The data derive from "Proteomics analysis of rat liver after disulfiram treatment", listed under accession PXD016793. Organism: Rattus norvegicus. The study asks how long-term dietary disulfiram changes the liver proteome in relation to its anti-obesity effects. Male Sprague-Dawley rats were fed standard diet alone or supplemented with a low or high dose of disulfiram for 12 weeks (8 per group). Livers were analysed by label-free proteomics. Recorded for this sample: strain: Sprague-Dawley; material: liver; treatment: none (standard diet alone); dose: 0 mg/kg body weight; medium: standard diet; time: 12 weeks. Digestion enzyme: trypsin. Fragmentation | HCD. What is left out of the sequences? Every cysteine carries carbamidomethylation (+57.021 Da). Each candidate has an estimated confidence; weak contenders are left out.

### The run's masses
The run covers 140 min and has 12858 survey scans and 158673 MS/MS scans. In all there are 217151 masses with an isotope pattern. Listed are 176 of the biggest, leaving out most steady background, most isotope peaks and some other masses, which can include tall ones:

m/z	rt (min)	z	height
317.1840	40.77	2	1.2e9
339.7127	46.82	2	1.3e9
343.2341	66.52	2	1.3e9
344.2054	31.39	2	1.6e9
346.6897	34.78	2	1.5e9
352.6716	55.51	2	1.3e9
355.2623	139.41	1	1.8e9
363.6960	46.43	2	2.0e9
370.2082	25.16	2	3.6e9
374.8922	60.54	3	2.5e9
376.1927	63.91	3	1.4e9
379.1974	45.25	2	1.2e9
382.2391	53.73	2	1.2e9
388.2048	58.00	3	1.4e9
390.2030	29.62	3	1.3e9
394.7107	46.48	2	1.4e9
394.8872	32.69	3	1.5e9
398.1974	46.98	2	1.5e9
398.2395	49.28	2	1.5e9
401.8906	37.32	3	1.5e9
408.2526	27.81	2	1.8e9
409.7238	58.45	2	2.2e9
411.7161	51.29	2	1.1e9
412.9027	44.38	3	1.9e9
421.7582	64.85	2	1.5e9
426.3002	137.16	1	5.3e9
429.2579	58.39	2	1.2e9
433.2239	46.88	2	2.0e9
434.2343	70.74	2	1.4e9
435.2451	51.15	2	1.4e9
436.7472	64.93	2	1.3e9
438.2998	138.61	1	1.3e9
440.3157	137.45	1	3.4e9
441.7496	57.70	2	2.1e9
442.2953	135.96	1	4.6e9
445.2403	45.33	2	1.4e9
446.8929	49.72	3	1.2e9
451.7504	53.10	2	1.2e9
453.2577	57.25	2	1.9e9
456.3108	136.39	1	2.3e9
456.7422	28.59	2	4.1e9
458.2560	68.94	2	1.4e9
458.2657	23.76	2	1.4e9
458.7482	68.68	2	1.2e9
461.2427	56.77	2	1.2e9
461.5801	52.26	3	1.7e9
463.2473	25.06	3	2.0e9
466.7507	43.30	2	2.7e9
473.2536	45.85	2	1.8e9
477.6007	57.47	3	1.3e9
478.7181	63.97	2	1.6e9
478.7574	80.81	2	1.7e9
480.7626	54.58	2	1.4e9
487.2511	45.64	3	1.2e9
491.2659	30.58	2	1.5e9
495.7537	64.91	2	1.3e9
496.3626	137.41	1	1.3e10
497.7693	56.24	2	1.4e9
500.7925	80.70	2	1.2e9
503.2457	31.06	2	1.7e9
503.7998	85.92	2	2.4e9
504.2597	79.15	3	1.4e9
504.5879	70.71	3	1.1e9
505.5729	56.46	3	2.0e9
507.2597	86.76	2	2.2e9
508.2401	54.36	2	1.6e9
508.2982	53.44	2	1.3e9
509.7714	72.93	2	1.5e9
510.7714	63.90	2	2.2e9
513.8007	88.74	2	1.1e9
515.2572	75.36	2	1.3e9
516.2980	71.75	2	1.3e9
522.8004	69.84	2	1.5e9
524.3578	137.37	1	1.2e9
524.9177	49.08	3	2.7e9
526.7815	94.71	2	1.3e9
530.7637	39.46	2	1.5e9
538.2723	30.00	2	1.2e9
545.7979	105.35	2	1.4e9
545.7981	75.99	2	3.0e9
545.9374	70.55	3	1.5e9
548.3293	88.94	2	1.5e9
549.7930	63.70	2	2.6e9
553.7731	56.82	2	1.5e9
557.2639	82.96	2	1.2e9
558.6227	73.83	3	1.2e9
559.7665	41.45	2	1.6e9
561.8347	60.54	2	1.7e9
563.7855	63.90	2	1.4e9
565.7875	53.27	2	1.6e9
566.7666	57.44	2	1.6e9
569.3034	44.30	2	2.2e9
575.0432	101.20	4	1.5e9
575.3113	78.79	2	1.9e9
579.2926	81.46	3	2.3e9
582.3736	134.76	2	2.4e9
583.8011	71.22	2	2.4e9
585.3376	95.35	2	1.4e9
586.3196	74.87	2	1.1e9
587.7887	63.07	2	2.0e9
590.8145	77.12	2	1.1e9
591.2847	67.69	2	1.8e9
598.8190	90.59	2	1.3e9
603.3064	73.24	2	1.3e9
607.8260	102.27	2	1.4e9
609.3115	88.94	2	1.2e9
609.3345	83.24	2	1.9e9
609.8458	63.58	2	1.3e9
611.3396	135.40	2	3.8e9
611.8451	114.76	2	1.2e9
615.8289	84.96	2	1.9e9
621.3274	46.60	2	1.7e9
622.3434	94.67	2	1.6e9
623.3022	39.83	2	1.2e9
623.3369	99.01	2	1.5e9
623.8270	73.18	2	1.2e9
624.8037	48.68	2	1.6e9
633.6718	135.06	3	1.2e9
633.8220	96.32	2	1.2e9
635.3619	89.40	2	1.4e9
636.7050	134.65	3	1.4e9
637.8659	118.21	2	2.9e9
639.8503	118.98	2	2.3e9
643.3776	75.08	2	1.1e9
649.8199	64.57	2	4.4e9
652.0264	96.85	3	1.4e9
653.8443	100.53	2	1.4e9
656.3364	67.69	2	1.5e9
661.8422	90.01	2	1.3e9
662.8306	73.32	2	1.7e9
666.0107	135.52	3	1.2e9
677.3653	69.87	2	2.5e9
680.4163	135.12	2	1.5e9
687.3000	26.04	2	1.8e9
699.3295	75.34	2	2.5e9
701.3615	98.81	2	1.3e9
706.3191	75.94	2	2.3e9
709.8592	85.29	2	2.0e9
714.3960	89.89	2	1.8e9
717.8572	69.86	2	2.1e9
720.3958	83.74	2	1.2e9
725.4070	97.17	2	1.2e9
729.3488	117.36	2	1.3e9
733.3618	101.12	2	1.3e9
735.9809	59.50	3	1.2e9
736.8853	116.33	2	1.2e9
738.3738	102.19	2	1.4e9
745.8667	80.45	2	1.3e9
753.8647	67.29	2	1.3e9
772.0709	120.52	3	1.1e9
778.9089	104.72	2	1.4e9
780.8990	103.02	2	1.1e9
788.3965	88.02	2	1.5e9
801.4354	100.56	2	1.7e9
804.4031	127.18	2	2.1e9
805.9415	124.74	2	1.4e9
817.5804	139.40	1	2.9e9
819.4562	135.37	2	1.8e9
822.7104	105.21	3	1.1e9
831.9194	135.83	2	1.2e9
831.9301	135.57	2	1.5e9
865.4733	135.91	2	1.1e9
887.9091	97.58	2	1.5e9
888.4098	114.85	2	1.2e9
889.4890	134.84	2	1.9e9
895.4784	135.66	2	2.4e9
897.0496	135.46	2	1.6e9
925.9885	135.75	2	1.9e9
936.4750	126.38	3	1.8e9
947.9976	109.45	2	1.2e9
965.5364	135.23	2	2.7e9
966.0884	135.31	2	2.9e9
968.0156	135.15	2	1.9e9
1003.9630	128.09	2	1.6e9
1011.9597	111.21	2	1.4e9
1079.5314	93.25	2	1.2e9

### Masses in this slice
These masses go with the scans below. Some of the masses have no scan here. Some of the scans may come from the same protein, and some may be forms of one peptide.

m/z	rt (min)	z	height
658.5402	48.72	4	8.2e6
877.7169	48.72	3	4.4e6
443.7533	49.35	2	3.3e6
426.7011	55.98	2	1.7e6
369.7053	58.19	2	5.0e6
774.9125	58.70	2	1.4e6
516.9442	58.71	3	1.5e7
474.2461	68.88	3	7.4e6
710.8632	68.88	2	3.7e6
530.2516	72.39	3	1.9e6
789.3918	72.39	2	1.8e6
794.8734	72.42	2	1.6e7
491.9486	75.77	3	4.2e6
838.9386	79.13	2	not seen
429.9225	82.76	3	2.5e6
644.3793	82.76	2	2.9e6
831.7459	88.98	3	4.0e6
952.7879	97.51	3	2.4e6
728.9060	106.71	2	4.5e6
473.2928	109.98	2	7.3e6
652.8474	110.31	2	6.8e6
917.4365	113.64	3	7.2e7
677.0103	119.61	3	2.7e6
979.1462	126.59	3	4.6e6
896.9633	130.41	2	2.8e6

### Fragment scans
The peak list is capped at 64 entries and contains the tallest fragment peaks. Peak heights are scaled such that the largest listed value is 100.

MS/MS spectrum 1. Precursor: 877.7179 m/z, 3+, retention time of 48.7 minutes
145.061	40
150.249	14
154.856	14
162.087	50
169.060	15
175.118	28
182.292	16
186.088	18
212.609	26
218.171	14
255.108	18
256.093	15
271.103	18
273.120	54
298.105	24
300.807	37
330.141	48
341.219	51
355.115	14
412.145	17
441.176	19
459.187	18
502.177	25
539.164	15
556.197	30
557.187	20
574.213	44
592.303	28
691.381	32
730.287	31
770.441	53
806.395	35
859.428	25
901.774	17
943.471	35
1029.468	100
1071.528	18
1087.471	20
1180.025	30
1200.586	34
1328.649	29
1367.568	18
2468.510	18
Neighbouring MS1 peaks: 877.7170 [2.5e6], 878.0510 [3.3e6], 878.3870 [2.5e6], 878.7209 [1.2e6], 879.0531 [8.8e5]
Call: SGQGEDPSSDDLDKEQHDVTNTTR (confidence 99%)
Protein: E3 UFM1-protein ligase 1 (Ufl1, B2GV24)
Peak annotations: y18(2+) = 1029.468, b3 = 273.120, b4 = 330.141, b6 = 574.213, b2 = 145.061, y7 = 806.395, y8 = 943.471, y6 = 691.381, y21(2+) = 1180.025, b6-H2O = 556.197, y11 = 1328.649, y1 = 175.118, y5 = 592.303, int. PSSDD = 502.177, b6-NH3 = 557.187, b5-H2O = 441.176, b5 = 459.187, y9 = 1071.528, b3-H2O = 255.108, int. GQ = 186.088, b3-NH3 = 256.093

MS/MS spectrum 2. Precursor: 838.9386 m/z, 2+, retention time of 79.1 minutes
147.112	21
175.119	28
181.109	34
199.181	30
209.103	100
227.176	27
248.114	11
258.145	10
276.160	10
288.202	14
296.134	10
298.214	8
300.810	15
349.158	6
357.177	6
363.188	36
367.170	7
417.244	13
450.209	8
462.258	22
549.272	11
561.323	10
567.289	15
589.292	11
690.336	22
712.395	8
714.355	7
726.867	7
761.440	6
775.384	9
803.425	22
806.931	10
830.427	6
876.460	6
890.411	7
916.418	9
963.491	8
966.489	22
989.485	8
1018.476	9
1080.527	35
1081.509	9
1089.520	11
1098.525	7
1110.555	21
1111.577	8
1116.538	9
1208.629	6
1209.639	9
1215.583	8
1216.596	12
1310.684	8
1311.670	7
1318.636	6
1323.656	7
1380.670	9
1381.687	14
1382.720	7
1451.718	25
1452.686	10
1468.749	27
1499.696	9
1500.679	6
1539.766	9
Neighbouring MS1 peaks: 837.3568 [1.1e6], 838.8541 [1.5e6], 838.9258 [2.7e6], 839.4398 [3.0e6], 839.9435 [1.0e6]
Call: HASATVFSDTVVVSEK (confidence 90%)
Protein: E3 UFM1-protein ligase 1 (Ufl1, B2GV24)
Peak annotations: b2 = 209.103, y3 = 363.188, a2 = 181.109, y14 = 1468.749, y14-NH3 = 1451.718, y4 = 462.258, y10 = 1110.555, y1 = 147.112, b6 = 567.289, b6-H2O = 549.272, y2 = 276.160, b3 = 296.134, y5 = 561.323, y2-H2O = 258.145, b11 = 1116.538, y11 = 1209.639, y15 = 1539.766, b9 = 916.418, y12 = 1310.684, b5-H2O = 450.209, y9 = 963.491, b12 = 1215.583, int. VVV = 298.214, b4 = 367.170, b11-H2O = 1098.525, b7 = 714.355, y7 = 761.440, precursor-NH3(2+) = 830.427, b4-H2O = 349.158, y8 = 876.460

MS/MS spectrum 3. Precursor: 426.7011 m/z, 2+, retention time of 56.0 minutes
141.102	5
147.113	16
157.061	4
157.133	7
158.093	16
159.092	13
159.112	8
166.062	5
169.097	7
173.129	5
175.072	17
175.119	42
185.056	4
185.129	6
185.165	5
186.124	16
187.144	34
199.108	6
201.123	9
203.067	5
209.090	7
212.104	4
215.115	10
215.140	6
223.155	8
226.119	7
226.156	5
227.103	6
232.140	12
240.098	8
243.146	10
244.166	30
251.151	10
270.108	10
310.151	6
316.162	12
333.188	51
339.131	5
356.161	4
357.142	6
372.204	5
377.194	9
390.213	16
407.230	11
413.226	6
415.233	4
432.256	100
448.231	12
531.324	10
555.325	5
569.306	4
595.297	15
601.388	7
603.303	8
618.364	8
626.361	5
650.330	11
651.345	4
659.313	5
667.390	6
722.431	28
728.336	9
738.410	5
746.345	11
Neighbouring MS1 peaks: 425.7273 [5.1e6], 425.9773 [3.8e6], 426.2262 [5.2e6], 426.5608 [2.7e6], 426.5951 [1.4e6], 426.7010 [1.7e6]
Call: DSGWYPK (confidence 90%)
Protein: 3-oxoacyl-[acyl-carrier-protein] synthase, mitochondrial (Oxsm, G3V6R7)
Peak annotations: y2 = 244.166, a2 = 175.072, y1 = 147.113, imm. W = 159.092, y5 = 650.330, y3 = 407.230, b2 = 203.067, y2-H2O = 226.156, b2-H2O = 185.056

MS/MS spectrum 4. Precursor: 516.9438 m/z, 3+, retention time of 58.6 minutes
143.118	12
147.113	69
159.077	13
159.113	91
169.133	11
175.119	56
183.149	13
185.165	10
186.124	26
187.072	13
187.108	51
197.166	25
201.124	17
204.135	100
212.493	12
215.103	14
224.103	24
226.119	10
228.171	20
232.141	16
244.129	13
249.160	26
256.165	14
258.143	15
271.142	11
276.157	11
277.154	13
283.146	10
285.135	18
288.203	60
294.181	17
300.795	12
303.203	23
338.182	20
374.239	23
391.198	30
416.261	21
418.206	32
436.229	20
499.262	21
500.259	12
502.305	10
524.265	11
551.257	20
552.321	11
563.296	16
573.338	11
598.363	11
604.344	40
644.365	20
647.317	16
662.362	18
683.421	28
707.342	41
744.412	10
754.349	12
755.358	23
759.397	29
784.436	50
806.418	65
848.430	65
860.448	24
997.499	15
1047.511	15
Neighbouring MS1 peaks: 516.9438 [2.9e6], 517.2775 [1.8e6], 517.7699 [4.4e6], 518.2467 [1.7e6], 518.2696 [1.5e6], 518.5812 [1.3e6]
Call: KLYFHTDAAQAVGK (confidence 99%)
Protein: Cysteine desulfurase (Nfs1, Q99P39)
Peak annotations: y2 = 204.135, y1 = 147.113, y2-NH3 = 187.108, y8 = 759.397, y2-H2O = 186.124, y9 = 860.448, y4 = 374.239, y3 = 303.203, y10(2+) = 499.262, y7 = 644.365, y10 = 997.499, b9 = 1047.511, b4 = 552.321, int. AAQ = 271.142, b9(2+) = 524.265, y6 = 573.338, y5 = 502.305

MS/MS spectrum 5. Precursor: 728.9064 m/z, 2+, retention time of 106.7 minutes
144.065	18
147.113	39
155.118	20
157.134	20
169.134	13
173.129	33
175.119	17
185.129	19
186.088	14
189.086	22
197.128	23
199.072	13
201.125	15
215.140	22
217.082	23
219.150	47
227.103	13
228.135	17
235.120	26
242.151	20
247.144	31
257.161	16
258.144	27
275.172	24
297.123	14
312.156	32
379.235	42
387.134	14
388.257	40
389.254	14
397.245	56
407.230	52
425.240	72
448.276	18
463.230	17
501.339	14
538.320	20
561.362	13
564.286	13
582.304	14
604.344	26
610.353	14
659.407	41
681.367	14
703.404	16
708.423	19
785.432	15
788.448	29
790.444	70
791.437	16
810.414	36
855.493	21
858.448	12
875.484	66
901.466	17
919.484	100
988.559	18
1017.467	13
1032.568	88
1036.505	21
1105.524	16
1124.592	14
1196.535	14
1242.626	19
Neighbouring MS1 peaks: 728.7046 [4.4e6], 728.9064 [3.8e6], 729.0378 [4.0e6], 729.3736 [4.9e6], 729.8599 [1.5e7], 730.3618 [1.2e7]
Call: (pyro)-QISILESVNTNKK (confidence 99%)
Protein: E3 UFM1-protein ligase 1 (Ufl1, B2GV24)
Peak annotations: y8 = 919.484, y9 = 1032.568, b4 = 425.240, y7 = 790.444, a4 = 397.245, b4-H2O = 407.230, y1 = 147.113, b3 = 312.156, y5 = 604.344, a2 = 197.128, b5 = 538.320, y8-H2O = 901.466, y6 = 703.404, y3 = 389.254

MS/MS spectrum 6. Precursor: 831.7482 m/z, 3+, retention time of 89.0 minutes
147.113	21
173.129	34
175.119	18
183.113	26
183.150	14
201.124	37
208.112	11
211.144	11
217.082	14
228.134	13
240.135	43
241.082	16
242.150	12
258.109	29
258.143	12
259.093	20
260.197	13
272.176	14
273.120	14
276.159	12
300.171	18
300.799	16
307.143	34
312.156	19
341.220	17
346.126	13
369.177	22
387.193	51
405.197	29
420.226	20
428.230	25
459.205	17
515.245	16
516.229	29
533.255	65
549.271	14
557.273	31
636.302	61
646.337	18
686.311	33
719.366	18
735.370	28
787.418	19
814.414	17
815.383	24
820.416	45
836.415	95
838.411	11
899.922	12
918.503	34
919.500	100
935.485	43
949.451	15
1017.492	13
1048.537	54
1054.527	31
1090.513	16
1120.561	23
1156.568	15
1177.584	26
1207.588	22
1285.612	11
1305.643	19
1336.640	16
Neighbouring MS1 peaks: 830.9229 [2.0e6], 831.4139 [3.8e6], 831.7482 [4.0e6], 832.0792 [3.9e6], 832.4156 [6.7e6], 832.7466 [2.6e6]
Call: LSEEVNDKLQESGQVTVSELCK picked at isotope +1 (confidence 99%)
Protein: E3 UFM1-protein ligase 1 (Ufl1, B2GV24)
Peak annotations: y7 = 836.415, y5 = 636.302, y8 = 935.485, b2 = 201.124, y2 = 307.143, a2 = 173.129, y6 = 735.370, b2-H2O = 183.113, y10 = 1120.561, y11 = 1207.588, y1 = 147.113, y3 = 420.226, b3-H2O = 312.156, b4 = 459.205, y12 = 1336.640, b10 = 1156.568, int. SGQ = 273.120, y4 = 549.271, int. SEE = 346.126, b11 = 1285.612

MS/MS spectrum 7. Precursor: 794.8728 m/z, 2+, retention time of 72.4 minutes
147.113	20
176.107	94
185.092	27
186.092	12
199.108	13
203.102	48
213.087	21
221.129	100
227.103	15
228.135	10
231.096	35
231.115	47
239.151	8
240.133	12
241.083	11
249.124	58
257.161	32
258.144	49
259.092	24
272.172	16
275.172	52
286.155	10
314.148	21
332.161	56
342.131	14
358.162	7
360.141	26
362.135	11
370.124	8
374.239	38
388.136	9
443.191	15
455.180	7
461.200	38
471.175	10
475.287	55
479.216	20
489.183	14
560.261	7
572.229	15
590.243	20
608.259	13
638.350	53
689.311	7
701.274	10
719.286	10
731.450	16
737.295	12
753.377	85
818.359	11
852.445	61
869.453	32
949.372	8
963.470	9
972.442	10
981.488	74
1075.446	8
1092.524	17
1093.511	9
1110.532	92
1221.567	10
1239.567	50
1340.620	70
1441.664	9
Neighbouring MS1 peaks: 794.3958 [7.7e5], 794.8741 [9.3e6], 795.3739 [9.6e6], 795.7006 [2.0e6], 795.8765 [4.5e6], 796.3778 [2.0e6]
Call: FTTEEEVDYTVQK (confidence 99%)
Protein: Cysteine desulfurase (Nfs1, Q99P39)
Peak annotations: a2 = 221.129, y9 = 1110.532, y6 = 753.377, y8 = 981.488, y11 = 1340.620, y7 = 852.445, b2 = 249.124, b3-H2O = 332.161, y4 = 475.287, y5 = 638.350, y2 = 275.172, y10 = 1239.567, y2-NH3 = 258.144, int. TT = 203.102, b2-H2O = 231.115, b4-H2O = 461.200, y3 = 374.239, int. TE = 231.096, y2-H2O = 257.161, int. TT-H2O = 185.092, int. TEE = 360.141, int. EE = 259.092, int. TE-H2O = 213.087, y1 = 147.113, b4 = 479.216, b5-H2O = 590.243, y9-H2O = 1092.524, int. TEEE = 489.183, int. TEE-H2O = 342.131, b5 = 608.259, b6 = 737.295, int. EE-H2O = 241.083, b7-H2O = 818.359, b6-H2O = 719.286, int. VQ = 228.135, y10-H2O = 1221.567, y12 = 1441.664, y9-NH3 = 1093.511, y8-H2O = 963.470, int. EEE = 388.136, int. EEE-H2O = 370.124, int. EEV = 358.162

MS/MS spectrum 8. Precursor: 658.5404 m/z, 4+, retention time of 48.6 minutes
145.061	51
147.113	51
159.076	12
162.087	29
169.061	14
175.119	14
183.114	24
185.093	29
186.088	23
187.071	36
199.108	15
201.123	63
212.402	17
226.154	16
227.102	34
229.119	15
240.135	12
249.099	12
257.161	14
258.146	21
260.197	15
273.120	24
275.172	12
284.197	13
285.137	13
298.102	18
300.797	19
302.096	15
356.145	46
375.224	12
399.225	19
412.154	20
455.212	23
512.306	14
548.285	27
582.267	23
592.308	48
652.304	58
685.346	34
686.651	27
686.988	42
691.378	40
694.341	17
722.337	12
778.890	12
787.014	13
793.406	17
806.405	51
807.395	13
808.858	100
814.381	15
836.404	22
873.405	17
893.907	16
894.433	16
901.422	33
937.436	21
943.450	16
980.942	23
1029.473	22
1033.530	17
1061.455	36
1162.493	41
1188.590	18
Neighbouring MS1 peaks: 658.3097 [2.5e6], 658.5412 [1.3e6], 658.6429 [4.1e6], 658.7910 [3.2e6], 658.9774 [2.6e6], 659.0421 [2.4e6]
Same neutral mass as scan 1, in a different charge state and at about the same time. The peaks in common include scan 1's b2, b3, y1, y5, y6, y7, y8 and y18(2+).
Call: SGQGEDPSSDDLDKEQHDVTNTTR (confidence 99%)
Protein: E3 UFM1-protein ligase 1 (Ufl1, B2GV24)
Peak annotations: b2 = 145.061, y7 = 806.405, y5 = 592.308, y18(3+) isotope = 686.988, y6 = 691.378, y18(3+) = 686.651, b3 = 273.120, y17(2+) = 980.942, y14(2+) = 836.404, y18(2+) = 1029.473, y16(2+) = 937.436, y8 = 943.450, y15(2+) = 893.907, int. GED = 302.096, y1 = 175.119, y21(3+) = 787.014, y13(2+) = 778.890, y12(2+) = 722.337
Probably co-isolated: EVKPEEVTCSEHCLQK [z=3] - y1 = 147.113, b2 = 229.119, y2 = 275.172, y4 = 548.285, y5 = 685.346, y7 = 901.422, y8 = 1061.455, y9 = 1162.493

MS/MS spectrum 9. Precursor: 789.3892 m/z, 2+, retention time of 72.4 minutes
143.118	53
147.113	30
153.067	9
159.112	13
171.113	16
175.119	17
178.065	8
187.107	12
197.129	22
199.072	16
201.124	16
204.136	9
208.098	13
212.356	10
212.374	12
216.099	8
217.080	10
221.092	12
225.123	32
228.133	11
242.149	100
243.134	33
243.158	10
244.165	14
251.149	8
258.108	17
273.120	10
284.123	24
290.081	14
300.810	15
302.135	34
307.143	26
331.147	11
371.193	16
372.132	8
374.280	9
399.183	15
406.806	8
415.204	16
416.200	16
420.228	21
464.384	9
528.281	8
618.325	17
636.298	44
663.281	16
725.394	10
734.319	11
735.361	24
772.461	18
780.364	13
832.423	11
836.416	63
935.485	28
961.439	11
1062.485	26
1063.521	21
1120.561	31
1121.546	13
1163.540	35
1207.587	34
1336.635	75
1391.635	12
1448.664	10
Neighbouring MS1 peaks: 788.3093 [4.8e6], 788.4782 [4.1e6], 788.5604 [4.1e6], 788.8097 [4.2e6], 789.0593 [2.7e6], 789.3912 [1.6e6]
Call: LQESGQVTVSELCK (confidence 90%)
Protein: E3 UFM1-protein ligase 1 (Ufl1, B2GV24)
Peak annotations: b2 = 242.149, y12 = 1336.635, y7 = 836.416, y5 = 636.298, y11 = 1207.587, int. EL = 243.134, b2-NH3 = 225.123, y10 = 1120.561, y1 = 147.113, y8 = 935.485, y2 = 307.143, y6 = 735.361, y3 = 420.228, int. QE = 258.108, int. VT = 201.124, int. ES-H2O = 199.072, b3 = 371.193, int. VS-CO = 159.112, int. VS = 187.107, int. QV = 228.133, int. SGQ = 273.120, int. ES = 217.080

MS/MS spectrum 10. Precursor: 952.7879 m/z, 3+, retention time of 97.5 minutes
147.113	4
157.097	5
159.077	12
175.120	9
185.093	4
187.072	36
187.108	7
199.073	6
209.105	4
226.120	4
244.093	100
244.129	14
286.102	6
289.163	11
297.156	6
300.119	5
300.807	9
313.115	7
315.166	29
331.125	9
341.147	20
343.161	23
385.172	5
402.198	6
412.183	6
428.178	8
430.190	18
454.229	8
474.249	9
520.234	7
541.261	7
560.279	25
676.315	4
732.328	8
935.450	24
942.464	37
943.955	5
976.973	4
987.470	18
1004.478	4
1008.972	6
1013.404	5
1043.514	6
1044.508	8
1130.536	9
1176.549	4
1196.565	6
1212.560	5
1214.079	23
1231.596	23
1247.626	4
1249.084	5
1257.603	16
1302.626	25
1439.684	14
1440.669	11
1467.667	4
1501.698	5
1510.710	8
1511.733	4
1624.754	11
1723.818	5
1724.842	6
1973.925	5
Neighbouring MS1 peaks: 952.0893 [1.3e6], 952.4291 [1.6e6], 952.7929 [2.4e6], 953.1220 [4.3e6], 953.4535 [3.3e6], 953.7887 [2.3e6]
Call: DAGVSPDQISYVNAHATSTPLGDAAENR (confidence 99%)
Protein: 3-oxoacyl-[acyl-carrier-protein] synthase, mitochondrial (Oxsm, G3V6R7)
Peak annotations: b3 = 244.093, y9 = 942.464, b2 = 187.072, a4 = 315.166, y5 = 560.279, y13 = 1302.626, y18-NH3(2+) = 935.450, y23(2+) = 1214.079, b4 = 343.161, y12 = 1231.596, int. PDQ = 341.147, b5 = 430.190, y19(2+) = 987.470, y24(2+) = 1257.603, int. GVS = 244.129, y14 = 1439.684, a2 = 159.077, y16 = 1624.754, y2 = 289.163, y11 = 1130.536, y1 = 175.120, int. PDQI = 454.229, int. SPDQ = 428.178, y7 = 732.328, y15 = 1510.710, int. PDQIS = 541.261, int. VS = 187.108, b5-H2O = 412.183, a5 = 402.198, y10 = 1043.514, int. GV = 157.097, int. SPD = 300.119, y18(2+) = 943.955, y24-NH3(2+) = 1249.084, y19 = 1973.925, y17 = 1723.818, int. SP = 185.093, int. GVS-H2O = 226.120, int. AH = 209.105

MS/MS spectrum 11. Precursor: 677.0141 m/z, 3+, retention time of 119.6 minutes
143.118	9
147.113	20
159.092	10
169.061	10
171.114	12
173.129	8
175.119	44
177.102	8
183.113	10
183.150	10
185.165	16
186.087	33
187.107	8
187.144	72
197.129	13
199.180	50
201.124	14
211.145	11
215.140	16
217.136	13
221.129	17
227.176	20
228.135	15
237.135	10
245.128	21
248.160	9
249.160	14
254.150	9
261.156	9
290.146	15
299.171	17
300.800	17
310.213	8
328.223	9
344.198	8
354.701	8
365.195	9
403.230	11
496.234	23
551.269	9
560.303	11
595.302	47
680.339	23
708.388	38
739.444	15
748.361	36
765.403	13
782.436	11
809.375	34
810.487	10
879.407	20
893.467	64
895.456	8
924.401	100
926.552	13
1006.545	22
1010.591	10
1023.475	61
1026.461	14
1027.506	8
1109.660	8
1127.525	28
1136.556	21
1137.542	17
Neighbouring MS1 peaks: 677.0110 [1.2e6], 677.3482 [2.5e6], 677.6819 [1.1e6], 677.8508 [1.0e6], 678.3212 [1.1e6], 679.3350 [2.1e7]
Call: HVQMVLGQLVDENYLDR (confidence 99%)
Protein: E3 UFM1-protein ligase 1 (Ufl1, B2GV24)
Peak annotations: y7 = 924.401, b8 = 893.467, y8 = 1023.475, b5 = 595.302, y1 = 175.119, b6 = 708.388, y6 = 809.375, int. GQ = 186.087, b4 = 496.234, y5 = 680.339, b9 = 1006.545, y9 = 1136.556, int. LGQ = 299.171, y2 = 290.146, int. VQ = 228.135, b7 = 765.403, int. LG = 171.114, y3 = 403.230, b2 = 237.135, int. LG-CO = 143.118, b3 = 365.195, int. MVL = 344.198, b6(2+) = 354.701

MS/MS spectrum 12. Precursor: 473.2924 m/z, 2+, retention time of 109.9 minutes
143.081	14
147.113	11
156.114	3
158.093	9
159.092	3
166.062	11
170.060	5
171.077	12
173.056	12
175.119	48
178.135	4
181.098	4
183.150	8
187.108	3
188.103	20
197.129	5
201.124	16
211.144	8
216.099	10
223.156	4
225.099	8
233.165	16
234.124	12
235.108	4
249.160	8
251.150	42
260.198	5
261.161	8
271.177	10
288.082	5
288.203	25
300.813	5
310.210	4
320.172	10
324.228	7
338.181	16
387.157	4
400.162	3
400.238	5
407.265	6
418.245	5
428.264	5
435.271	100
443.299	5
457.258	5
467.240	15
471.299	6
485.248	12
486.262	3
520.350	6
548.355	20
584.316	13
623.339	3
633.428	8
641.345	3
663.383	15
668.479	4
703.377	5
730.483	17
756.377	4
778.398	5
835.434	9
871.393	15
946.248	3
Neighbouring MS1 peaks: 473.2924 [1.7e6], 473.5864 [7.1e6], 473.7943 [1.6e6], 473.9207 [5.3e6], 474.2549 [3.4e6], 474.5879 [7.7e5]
Call: NTPLLFLK (confidence 90%)
Protein: E3 UFM1-protein ligase 1 (Ufl1, B2GV24)
Peak annotations: a2 = 188.103, y6 = 730.483, y1 = 147.113, b2 = 216.099, y5 = 633.428, y4 = 520.350, y3 = 407.265, y2 = 260.198
Probably co-isolated: LHSFVGDDIFLR [z=3] - y1 = 175.119, b2 = 251.150, y2 = 288.203, b3 = 338.181, y3 = 435.271, b4 = 485.248, y4 = 548.355, b5 = 584.316, b6 = 641.345, y5 = 663.383, y7 = 835.434, b8 = 871.393

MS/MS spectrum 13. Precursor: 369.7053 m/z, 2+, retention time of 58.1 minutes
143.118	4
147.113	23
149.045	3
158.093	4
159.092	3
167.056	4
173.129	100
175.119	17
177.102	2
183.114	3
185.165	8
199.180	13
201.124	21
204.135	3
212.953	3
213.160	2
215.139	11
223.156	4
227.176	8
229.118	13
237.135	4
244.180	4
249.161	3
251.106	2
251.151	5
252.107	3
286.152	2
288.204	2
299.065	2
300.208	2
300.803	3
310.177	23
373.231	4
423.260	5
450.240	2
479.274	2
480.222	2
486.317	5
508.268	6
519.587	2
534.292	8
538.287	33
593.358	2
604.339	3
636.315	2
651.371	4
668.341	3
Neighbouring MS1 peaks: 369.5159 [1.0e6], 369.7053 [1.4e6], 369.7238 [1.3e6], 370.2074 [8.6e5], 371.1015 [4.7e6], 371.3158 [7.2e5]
Call: no reliable match

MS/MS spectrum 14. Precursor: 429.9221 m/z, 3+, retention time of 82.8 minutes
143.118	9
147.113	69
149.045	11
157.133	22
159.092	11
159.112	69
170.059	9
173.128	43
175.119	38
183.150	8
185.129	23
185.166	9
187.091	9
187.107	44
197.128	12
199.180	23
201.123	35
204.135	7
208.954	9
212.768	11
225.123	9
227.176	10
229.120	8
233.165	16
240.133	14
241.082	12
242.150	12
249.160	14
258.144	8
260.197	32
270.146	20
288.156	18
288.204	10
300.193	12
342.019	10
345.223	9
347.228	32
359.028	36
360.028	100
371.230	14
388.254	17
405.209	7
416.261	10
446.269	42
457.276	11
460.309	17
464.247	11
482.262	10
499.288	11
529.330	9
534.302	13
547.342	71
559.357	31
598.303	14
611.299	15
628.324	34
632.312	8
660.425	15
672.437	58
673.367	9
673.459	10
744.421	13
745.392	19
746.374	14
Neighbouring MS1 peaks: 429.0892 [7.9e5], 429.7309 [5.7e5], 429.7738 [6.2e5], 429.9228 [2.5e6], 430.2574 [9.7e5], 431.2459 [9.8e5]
Call: KELQELSLSIK (confidence 99%)
Protein: E3 UFM1-protein ligase 1 (Ufl1, B2GV24)
Peak annotations: y5 = 547.342, y1 = 147.113, b5 = 628.324, y2 = 260.197, y3 = 347.228, int. SLS-H2O = 270.146, int. SLS = 288.156, y4 = 460.309, b5-NH3 = 611.299, y6 = 660.425, b3 = 371.230, b2-H2O = 240.133, b4 = 499.288, b4-NH3 = 482.262, y5-H2O = 529.330, b2 = 258.144

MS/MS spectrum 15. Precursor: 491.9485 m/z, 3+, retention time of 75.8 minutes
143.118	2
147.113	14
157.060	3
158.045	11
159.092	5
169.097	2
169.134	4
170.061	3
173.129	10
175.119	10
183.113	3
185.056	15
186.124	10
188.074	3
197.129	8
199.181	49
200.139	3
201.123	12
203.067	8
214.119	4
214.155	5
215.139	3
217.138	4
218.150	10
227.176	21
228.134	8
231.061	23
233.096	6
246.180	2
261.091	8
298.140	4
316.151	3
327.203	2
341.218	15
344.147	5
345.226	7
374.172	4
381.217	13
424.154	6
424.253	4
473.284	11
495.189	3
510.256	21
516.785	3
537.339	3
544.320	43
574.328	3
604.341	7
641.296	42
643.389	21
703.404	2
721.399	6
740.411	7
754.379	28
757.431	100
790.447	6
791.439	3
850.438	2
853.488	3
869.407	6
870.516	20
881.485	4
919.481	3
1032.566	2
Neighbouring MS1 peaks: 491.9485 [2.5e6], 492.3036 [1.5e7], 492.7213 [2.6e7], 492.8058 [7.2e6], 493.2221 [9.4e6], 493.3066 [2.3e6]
Relative to scan 5, the neutral mass is about 17.03 Da heavier. Shared peaks include that scan's y1, y5, y6, y7, y8 and y9.
Call: QISILESVNTNKK (confidence 90%)
Protein: E3 UFM1-protein ligase 1 (Ufl1, B2GV24)
Peak annotations: y1 = 147.113, y5 = 604.341, y7 = 790.447, a2 = 214.155, b4-H2O = 424.253, y8 = 919.481, b5-H2O = 537.339, y9(2+) = 516.785, y6 = 703.404, y9 = 1032.566
Probably co-isolated: ILNVAQGIR [z=2] - y1 = 175.119, b2 = 227.176, b3 = 341.218, y3 = 345.226, y4 = 473.284, y5 = 544.320, y6 = 643.389, y7 = 757.431, y8 = 870.516

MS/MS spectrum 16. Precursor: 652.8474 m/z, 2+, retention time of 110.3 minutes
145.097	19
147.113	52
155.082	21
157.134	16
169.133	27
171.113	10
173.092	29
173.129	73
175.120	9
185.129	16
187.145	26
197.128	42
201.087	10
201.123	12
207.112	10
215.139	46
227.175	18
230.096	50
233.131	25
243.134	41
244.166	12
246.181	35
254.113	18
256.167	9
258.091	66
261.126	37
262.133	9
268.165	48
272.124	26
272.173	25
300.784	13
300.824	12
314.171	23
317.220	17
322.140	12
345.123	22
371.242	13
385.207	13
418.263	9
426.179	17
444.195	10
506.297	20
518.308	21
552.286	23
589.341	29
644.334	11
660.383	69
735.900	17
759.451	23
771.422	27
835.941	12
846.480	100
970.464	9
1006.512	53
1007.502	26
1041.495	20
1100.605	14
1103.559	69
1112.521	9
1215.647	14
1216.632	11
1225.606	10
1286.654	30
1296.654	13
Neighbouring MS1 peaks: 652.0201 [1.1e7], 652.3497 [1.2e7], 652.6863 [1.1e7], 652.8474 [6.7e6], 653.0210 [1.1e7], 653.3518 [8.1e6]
Call: SIPCSVAAFVPR picked at isotope +1 (confidence 99%)
Protein: 3-oxoacyl-[acyl-carrier-protein] synthase, mitochondrial (Oxsm, G3V6R7)
Peak annotations: y8 = 846.480, a2 = 173.129, y6 = 660.383, y10 = 1103.559, y9 = 1006.512, y5 = 589.341, y2 = 272.173, y10(2+) = 552.286, y7 = 759.451, int. PCS = 345.123, y4 = 518.308, y3 = 371.242, b2 = 201.123, y11 = 1216.632, y1 = 175.120

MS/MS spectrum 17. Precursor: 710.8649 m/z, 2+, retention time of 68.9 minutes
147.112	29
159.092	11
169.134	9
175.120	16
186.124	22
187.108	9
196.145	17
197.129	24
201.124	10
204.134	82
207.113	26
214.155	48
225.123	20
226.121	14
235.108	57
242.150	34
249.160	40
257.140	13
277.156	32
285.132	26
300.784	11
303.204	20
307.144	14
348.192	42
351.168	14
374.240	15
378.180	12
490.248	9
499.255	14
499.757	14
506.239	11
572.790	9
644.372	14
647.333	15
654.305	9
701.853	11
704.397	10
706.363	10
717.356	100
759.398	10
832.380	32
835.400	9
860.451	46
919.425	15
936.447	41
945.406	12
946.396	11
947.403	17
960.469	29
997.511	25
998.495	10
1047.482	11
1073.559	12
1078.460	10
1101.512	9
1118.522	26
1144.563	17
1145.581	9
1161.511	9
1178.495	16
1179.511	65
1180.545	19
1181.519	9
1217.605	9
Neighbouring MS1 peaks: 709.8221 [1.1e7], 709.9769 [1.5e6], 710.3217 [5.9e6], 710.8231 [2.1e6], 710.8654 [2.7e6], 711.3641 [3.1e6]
Relative to scan 4, this peptide measures about 128.09 Da lighter. Recurring here: that scan's y2, y3, y4, y7, y8, y9, y10 and y10(2+). Moved by the same mass: scan 4's b9 to 919.425 (b8 here).
Call: LYFHTDAAQAVGK (confidence 99%)
Protein: Cysteine desulfurase (Nfs1, Q99P39)
Peak annotations: y2 = 204.134, y9 = 860.451, a2 = 249.160, b2 = 277.156, y1 = 147.112, b10 = 1118.522, y10 = 997.511, y2-H2O = 186.124, y3 = 303.204, y11 = 1144.563, b8 = 919.425, y4 = 374.240, y10(2+) isotope = 499.757, y10(2+) = 499.255, y7 = 644.372, precursor-H2O(2+) = 701.853, b9 = 1047.482, y8 = 759.398, y2-NH3 = 187.108, y10-H2O(2+) = 490.248, b11 = 1217.605, y11(2+) = 572.790, b10-NH3 = 1101.512
Probably co-isolated: SFLLKDPETSQR [z=2] - y1 = 175.120, b2 = 235.108, b3 = 348.192, b6 = 704.397, y6 = 717.356, y7 = 832.380, y8 = 960.469, y9 = 1073.559

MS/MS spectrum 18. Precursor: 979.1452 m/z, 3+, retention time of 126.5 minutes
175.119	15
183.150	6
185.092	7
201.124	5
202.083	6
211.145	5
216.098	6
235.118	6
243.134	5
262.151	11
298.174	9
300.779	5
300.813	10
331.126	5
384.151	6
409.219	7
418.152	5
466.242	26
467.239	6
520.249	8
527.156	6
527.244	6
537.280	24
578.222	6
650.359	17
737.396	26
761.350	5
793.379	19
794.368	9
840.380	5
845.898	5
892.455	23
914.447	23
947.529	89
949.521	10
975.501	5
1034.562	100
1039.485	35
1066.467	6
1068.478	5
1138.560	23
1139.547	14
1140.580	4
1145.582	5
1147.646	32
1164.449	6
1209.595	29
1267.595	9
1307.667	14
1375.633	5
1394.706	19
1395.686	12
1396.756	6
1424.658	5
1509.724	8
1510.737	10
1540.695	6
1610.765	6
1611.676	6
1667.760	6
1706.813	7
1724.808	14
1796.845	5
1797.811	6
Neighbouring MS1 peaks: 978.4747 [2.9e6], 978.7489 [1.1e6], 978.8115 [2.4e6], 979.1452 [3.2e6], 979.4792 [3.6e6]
Call: LIAHGDADVM(ox)VAGGTDSCISPLSLAGFSR picked at isotope +2 (confidence 99%)
Protein: 3-oxoacyl-[acyl-carrier-protein] synthase, mitochondrial (Oxsm, G3V6R7)
Peak annotations: y10 = 1034.562, y9 = 947.529, b10 = 1039.485, y11 = 1147.646, b12 = 1209.595, y7 = 737.396, y4 = 466.242, y5 = 537.280, b11 = 1138.560, b9 = 892.455, y13 = 1394.706, b8 = 793.379, y6 = 650.359, y1 = 175.119, y12 = 1307.667, y17 = 1724.808, y2 = 262.151, y14 isotope = 1510.737, int. ISP = 298.174, b10(2+) = 520.249, y14 = 1509.724, y3 = 409.219, y17-H2O = 1706.813, int. SP = 185.092, int. GGT = 216.098, int. PL-CO = 183.150, y15 = 1610.765, b15 = 1424.658, int. PL = 211.145, int. GGTD = 331.126, b16-H2O(2+) = 761.350, int. IS = 201.124

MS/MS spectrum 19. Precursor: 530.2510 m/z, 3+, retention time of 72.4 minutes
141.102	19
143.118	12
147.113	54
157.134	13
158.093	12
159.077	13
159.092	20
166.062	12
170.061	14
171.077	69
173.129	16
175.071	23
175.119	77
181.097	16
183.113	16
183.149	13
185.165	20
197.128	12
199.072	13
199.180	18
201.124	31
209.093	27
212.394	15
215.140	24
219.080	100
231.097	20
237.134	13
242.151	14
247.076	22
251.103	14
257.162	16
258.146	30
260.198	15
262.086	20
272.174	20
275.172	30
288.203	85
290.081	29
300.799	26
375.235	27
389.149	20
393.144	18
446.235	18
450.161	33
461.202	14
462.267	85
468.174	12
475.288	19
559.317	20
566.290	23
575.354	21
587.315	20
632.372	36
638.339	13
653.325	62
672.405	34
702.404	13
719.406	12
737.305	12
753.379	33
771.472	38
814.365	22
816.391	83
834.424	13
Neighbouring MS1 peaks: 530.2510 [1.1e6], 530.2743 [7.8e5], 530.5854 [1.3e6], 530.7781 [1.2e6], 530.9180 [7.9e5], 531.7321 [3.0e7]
Same neutral mass as scan 7, at another charge and at about the same time. Recurring here: scan 7's b6, y1, y2, y4 and y6.
Call: FTTEEEVDYTVQK (confidence 90%)
Protein: Cysteine desulfurase (Nfs1, Q99P39)
Peak annotations: y1 = 147.113, y6 = 753.379, y2-NH3 = 258.146, y2 = 275.172, y4 = 475.288, y2-H2O = 257.162, b4-H2O = 461.202, b6 = 737.305

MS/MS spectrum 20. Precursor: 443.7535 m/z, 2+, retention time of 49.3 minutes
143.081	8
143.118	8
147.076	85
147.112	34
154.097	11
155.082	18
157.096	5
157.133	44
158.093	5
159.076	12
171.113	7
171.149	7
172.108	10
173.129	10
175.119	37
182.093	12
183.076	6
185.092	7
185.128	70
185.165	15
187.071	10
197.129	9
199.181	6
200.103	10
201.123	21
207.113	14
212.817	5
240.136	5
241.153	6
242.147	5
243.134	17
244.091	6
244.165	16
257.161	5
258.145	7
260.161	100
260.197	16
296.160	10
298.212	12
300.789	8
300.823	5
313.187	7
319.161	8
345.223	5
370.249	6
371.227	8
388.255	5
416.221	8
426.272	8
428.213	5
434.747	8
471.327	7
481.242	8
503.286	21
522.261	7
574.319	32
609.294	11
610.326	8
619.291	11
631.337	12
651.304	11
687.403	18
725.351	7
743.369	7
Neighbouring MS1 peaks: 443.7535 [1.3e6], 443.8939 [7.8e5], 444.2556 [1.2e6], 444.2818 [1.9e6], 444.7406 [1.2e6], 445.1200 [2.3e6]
Call: QALADQLK (confidence 99%)
Protein: E3 UFM1-protein ligase 1 (Ufl1, B2GV24)
Peak annotations: y1 = 147.112, y5 = 574.319, y4 = 503.286, y6 = 687.403, y2 = 260.197, b2-H2O = 182.093, b6-H2O = 609.294, b3-NH3 = 296.160, a2 = 172.108, b2 = 200.103, b5-H2O = 481.242, precursor-H2O(2+) = 434.747, y3-NH3 = 371.227, b3 = 313.187, b2-NH3 = 183.076, int. LADQ = 428.213, y3 = 388.255

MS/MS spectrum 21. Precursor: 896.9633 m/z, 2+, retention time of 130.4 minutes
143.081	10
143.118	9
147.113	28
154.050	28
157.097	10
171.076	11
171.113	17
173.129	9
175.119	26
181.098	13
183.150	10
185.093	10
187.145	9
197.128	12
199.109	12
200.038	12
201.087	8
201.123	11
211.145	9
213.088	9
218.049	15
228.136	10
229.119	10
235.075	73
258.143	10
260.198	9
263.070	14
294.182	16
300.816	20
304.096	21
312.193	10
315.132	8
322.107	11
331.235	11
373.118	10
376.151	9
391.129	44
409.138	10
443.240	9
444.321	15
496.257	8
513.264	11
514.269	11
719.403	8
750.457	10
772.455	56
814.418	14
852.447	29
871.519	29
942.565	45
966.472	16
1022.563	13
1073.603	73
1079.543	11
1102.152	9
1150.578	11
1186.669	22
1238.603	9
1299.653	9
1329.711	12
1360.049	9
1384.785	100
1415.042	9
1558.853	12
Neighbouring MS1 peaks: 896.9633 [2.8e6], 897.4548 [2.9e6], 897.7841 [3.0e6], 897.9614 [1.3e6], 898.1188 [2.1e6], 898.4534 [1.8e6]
Call: SM(ox)SSPTIMAVGAAELALK (confidence 99%)
Protein: 3-oxoacyl-[acyl-carrier-protein] synthase, mitochondrial (Oxsm, G3V6R7)
Peak annotations: y14 = 1384.785, b2 = 235.075, y11 = 1073.603, y8 = 772.455, y10 = 942.565, b4-H2O = 391.129, y9 = 871.519, y1 = 147.113, b3-H2O = 304.096, int. AV = 171.113, int. PTI-H2O = 294.182, y4 = 444.321, int. PT-H2O = 181.098, int. PT = 199.109, y16 = 1558.853, y3 = 331.235, b2-CH4SO = 171.076, int. PTIMA = 514.269, b3 = 322.107, int. SP = 185.093, int. AA = 143.081, b4 = 409.138, int. VG = 157.097, int. PTI = 312.193, int. AVG = 228.136, y2 = 260.198, int. AV-CO = 143.118, int. AE = 201.087

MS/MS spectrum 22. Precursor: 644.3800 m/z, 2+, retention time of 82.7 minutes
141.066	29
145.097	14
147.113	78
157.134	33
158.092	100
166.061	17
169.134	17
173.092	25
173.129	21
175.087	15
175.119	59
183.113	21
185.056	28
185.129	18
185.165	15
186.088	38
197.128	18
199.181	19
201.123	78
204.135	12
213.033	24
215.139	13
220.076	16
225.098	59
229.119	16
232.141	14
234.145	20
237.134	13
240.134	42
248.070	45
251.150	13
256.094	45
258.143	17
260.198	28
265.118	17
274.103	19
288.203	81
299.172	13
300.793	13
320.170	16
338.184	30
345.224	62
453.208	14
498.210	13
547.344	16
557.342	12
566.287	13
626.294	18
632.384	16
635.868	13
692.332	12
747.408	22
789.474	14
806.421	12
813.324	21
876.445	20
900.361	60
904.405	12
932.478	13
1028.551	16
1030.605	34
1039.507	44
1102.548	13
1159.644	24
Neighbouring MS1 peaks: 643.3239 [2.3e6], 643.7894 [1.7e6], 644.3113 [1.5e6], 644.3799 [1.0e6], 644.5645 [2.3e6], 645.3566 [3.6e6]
The same neutral mass as scan 14, in a different charge state and at about the same time. The peaks in common include that scan's b2, y1, y2 and y5.
Call: KELQELSLSIK (confidence 99%)
Protein: E3 UFM1-protein ligase 1 (Ufl1, B2GV24)
Peak annotations: y1 = 147.113, b2-H2O = 240.134, y9 = 1030.605, y2 = 260.198, y10 = 1159.644, b2 = 258.143, y5 = 547.344, b9 = 1028.551, y7 = 789.474, precursor-NH3(2+) = 635.868

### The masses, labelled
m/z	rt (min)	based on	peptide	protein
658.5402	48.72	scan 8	SGQGEDPSSDDLDKEQHDVTNTTR	Ufl1
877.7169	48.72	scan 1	SGQGEDPSSDDLDKEQHDVTNTTR	Ufl1
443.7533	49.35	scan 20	QALADQLK	Ufl1
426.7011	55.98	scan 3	DSGWYPK	Oxsm
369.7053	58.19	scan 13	unknown	-
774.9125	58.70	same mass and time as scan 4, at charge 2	KLYFHTDAAQAVGK	Nfs1
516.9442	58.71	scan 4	KLYFHTDAAQAVGK	Nfs1
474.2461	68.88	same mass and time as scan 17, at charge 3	LYFHTDAAQAVGK	Nfs1
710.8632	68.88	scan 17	LYFHTDAAQAVGK	Nfs1
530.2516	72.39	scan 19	FTTEEEVDYTVQK	Nfs1
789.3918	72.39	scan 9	LQESGQVTVSELCK	Ufl1
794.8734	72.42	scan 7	FTTEEEVDYTVQK	Nfs1
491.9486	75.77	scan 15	QISILESVNTNKK	Ufl1
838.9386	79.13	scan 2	HASATVFSDTVVVSEK	Ufl1
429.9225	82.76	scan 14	KELQELSLSIK	Ufl1
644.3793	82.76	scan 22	KELQELSLSIK	Ufl1
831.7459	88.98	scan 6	LSEEVNDKLQESGQVTVSELCK picked at isotope +1	Ufl1
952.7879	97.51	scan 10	DAGVSPDQISYVNAHATSTPLGDAAENR	Oxsm
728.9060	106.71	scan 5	(pyro)-QISILESVNTNKK	Ufl1
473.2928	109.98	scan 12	NTPLLFLK	Ufl1
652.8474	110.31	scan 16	SIPCSVAAFVPR picked at isotope +1	Oxsm
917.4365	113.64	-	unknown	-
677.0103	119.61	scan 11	HVQMVLGQLVDENYLDR	Ufl1
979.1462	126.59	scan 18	LIAHGDADVM(ox)VAGGTDSCISPLSLAGFSR picked at isotope +2	Oxsm
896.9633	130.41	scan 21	SM(ox)SSPTIMAVGAAELALK	Oxsm

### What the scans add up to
- Scans 1, 2, 5, 6, 8, 9, 11, 12, 14, 15, 20 and 22: 9 peptides of E3 UFM1-protein ligase 1 (Ufl1, B2GV24). These scans cover residues 106-144, 290-297, 352-367, 403-415, 669-676 and 745-779 of its 793 residues.
- Scans 3, 10, 16, 18 and 21: 5 peptides of 3-oxoacyl-[acyl-carrier-protein] synthase, mitochondrial (Oxsm, G3V6R7). These scans cover residues 80-91, 111-135, 219-247 and 331-358 of its 456 residues.
- Scans 4, 7, 17 and 19: 3 peptides of Cysteine desulfurase (Nfs1, Q99P39). These scans cover residues 220-233 and 407-419 of its 451 residues.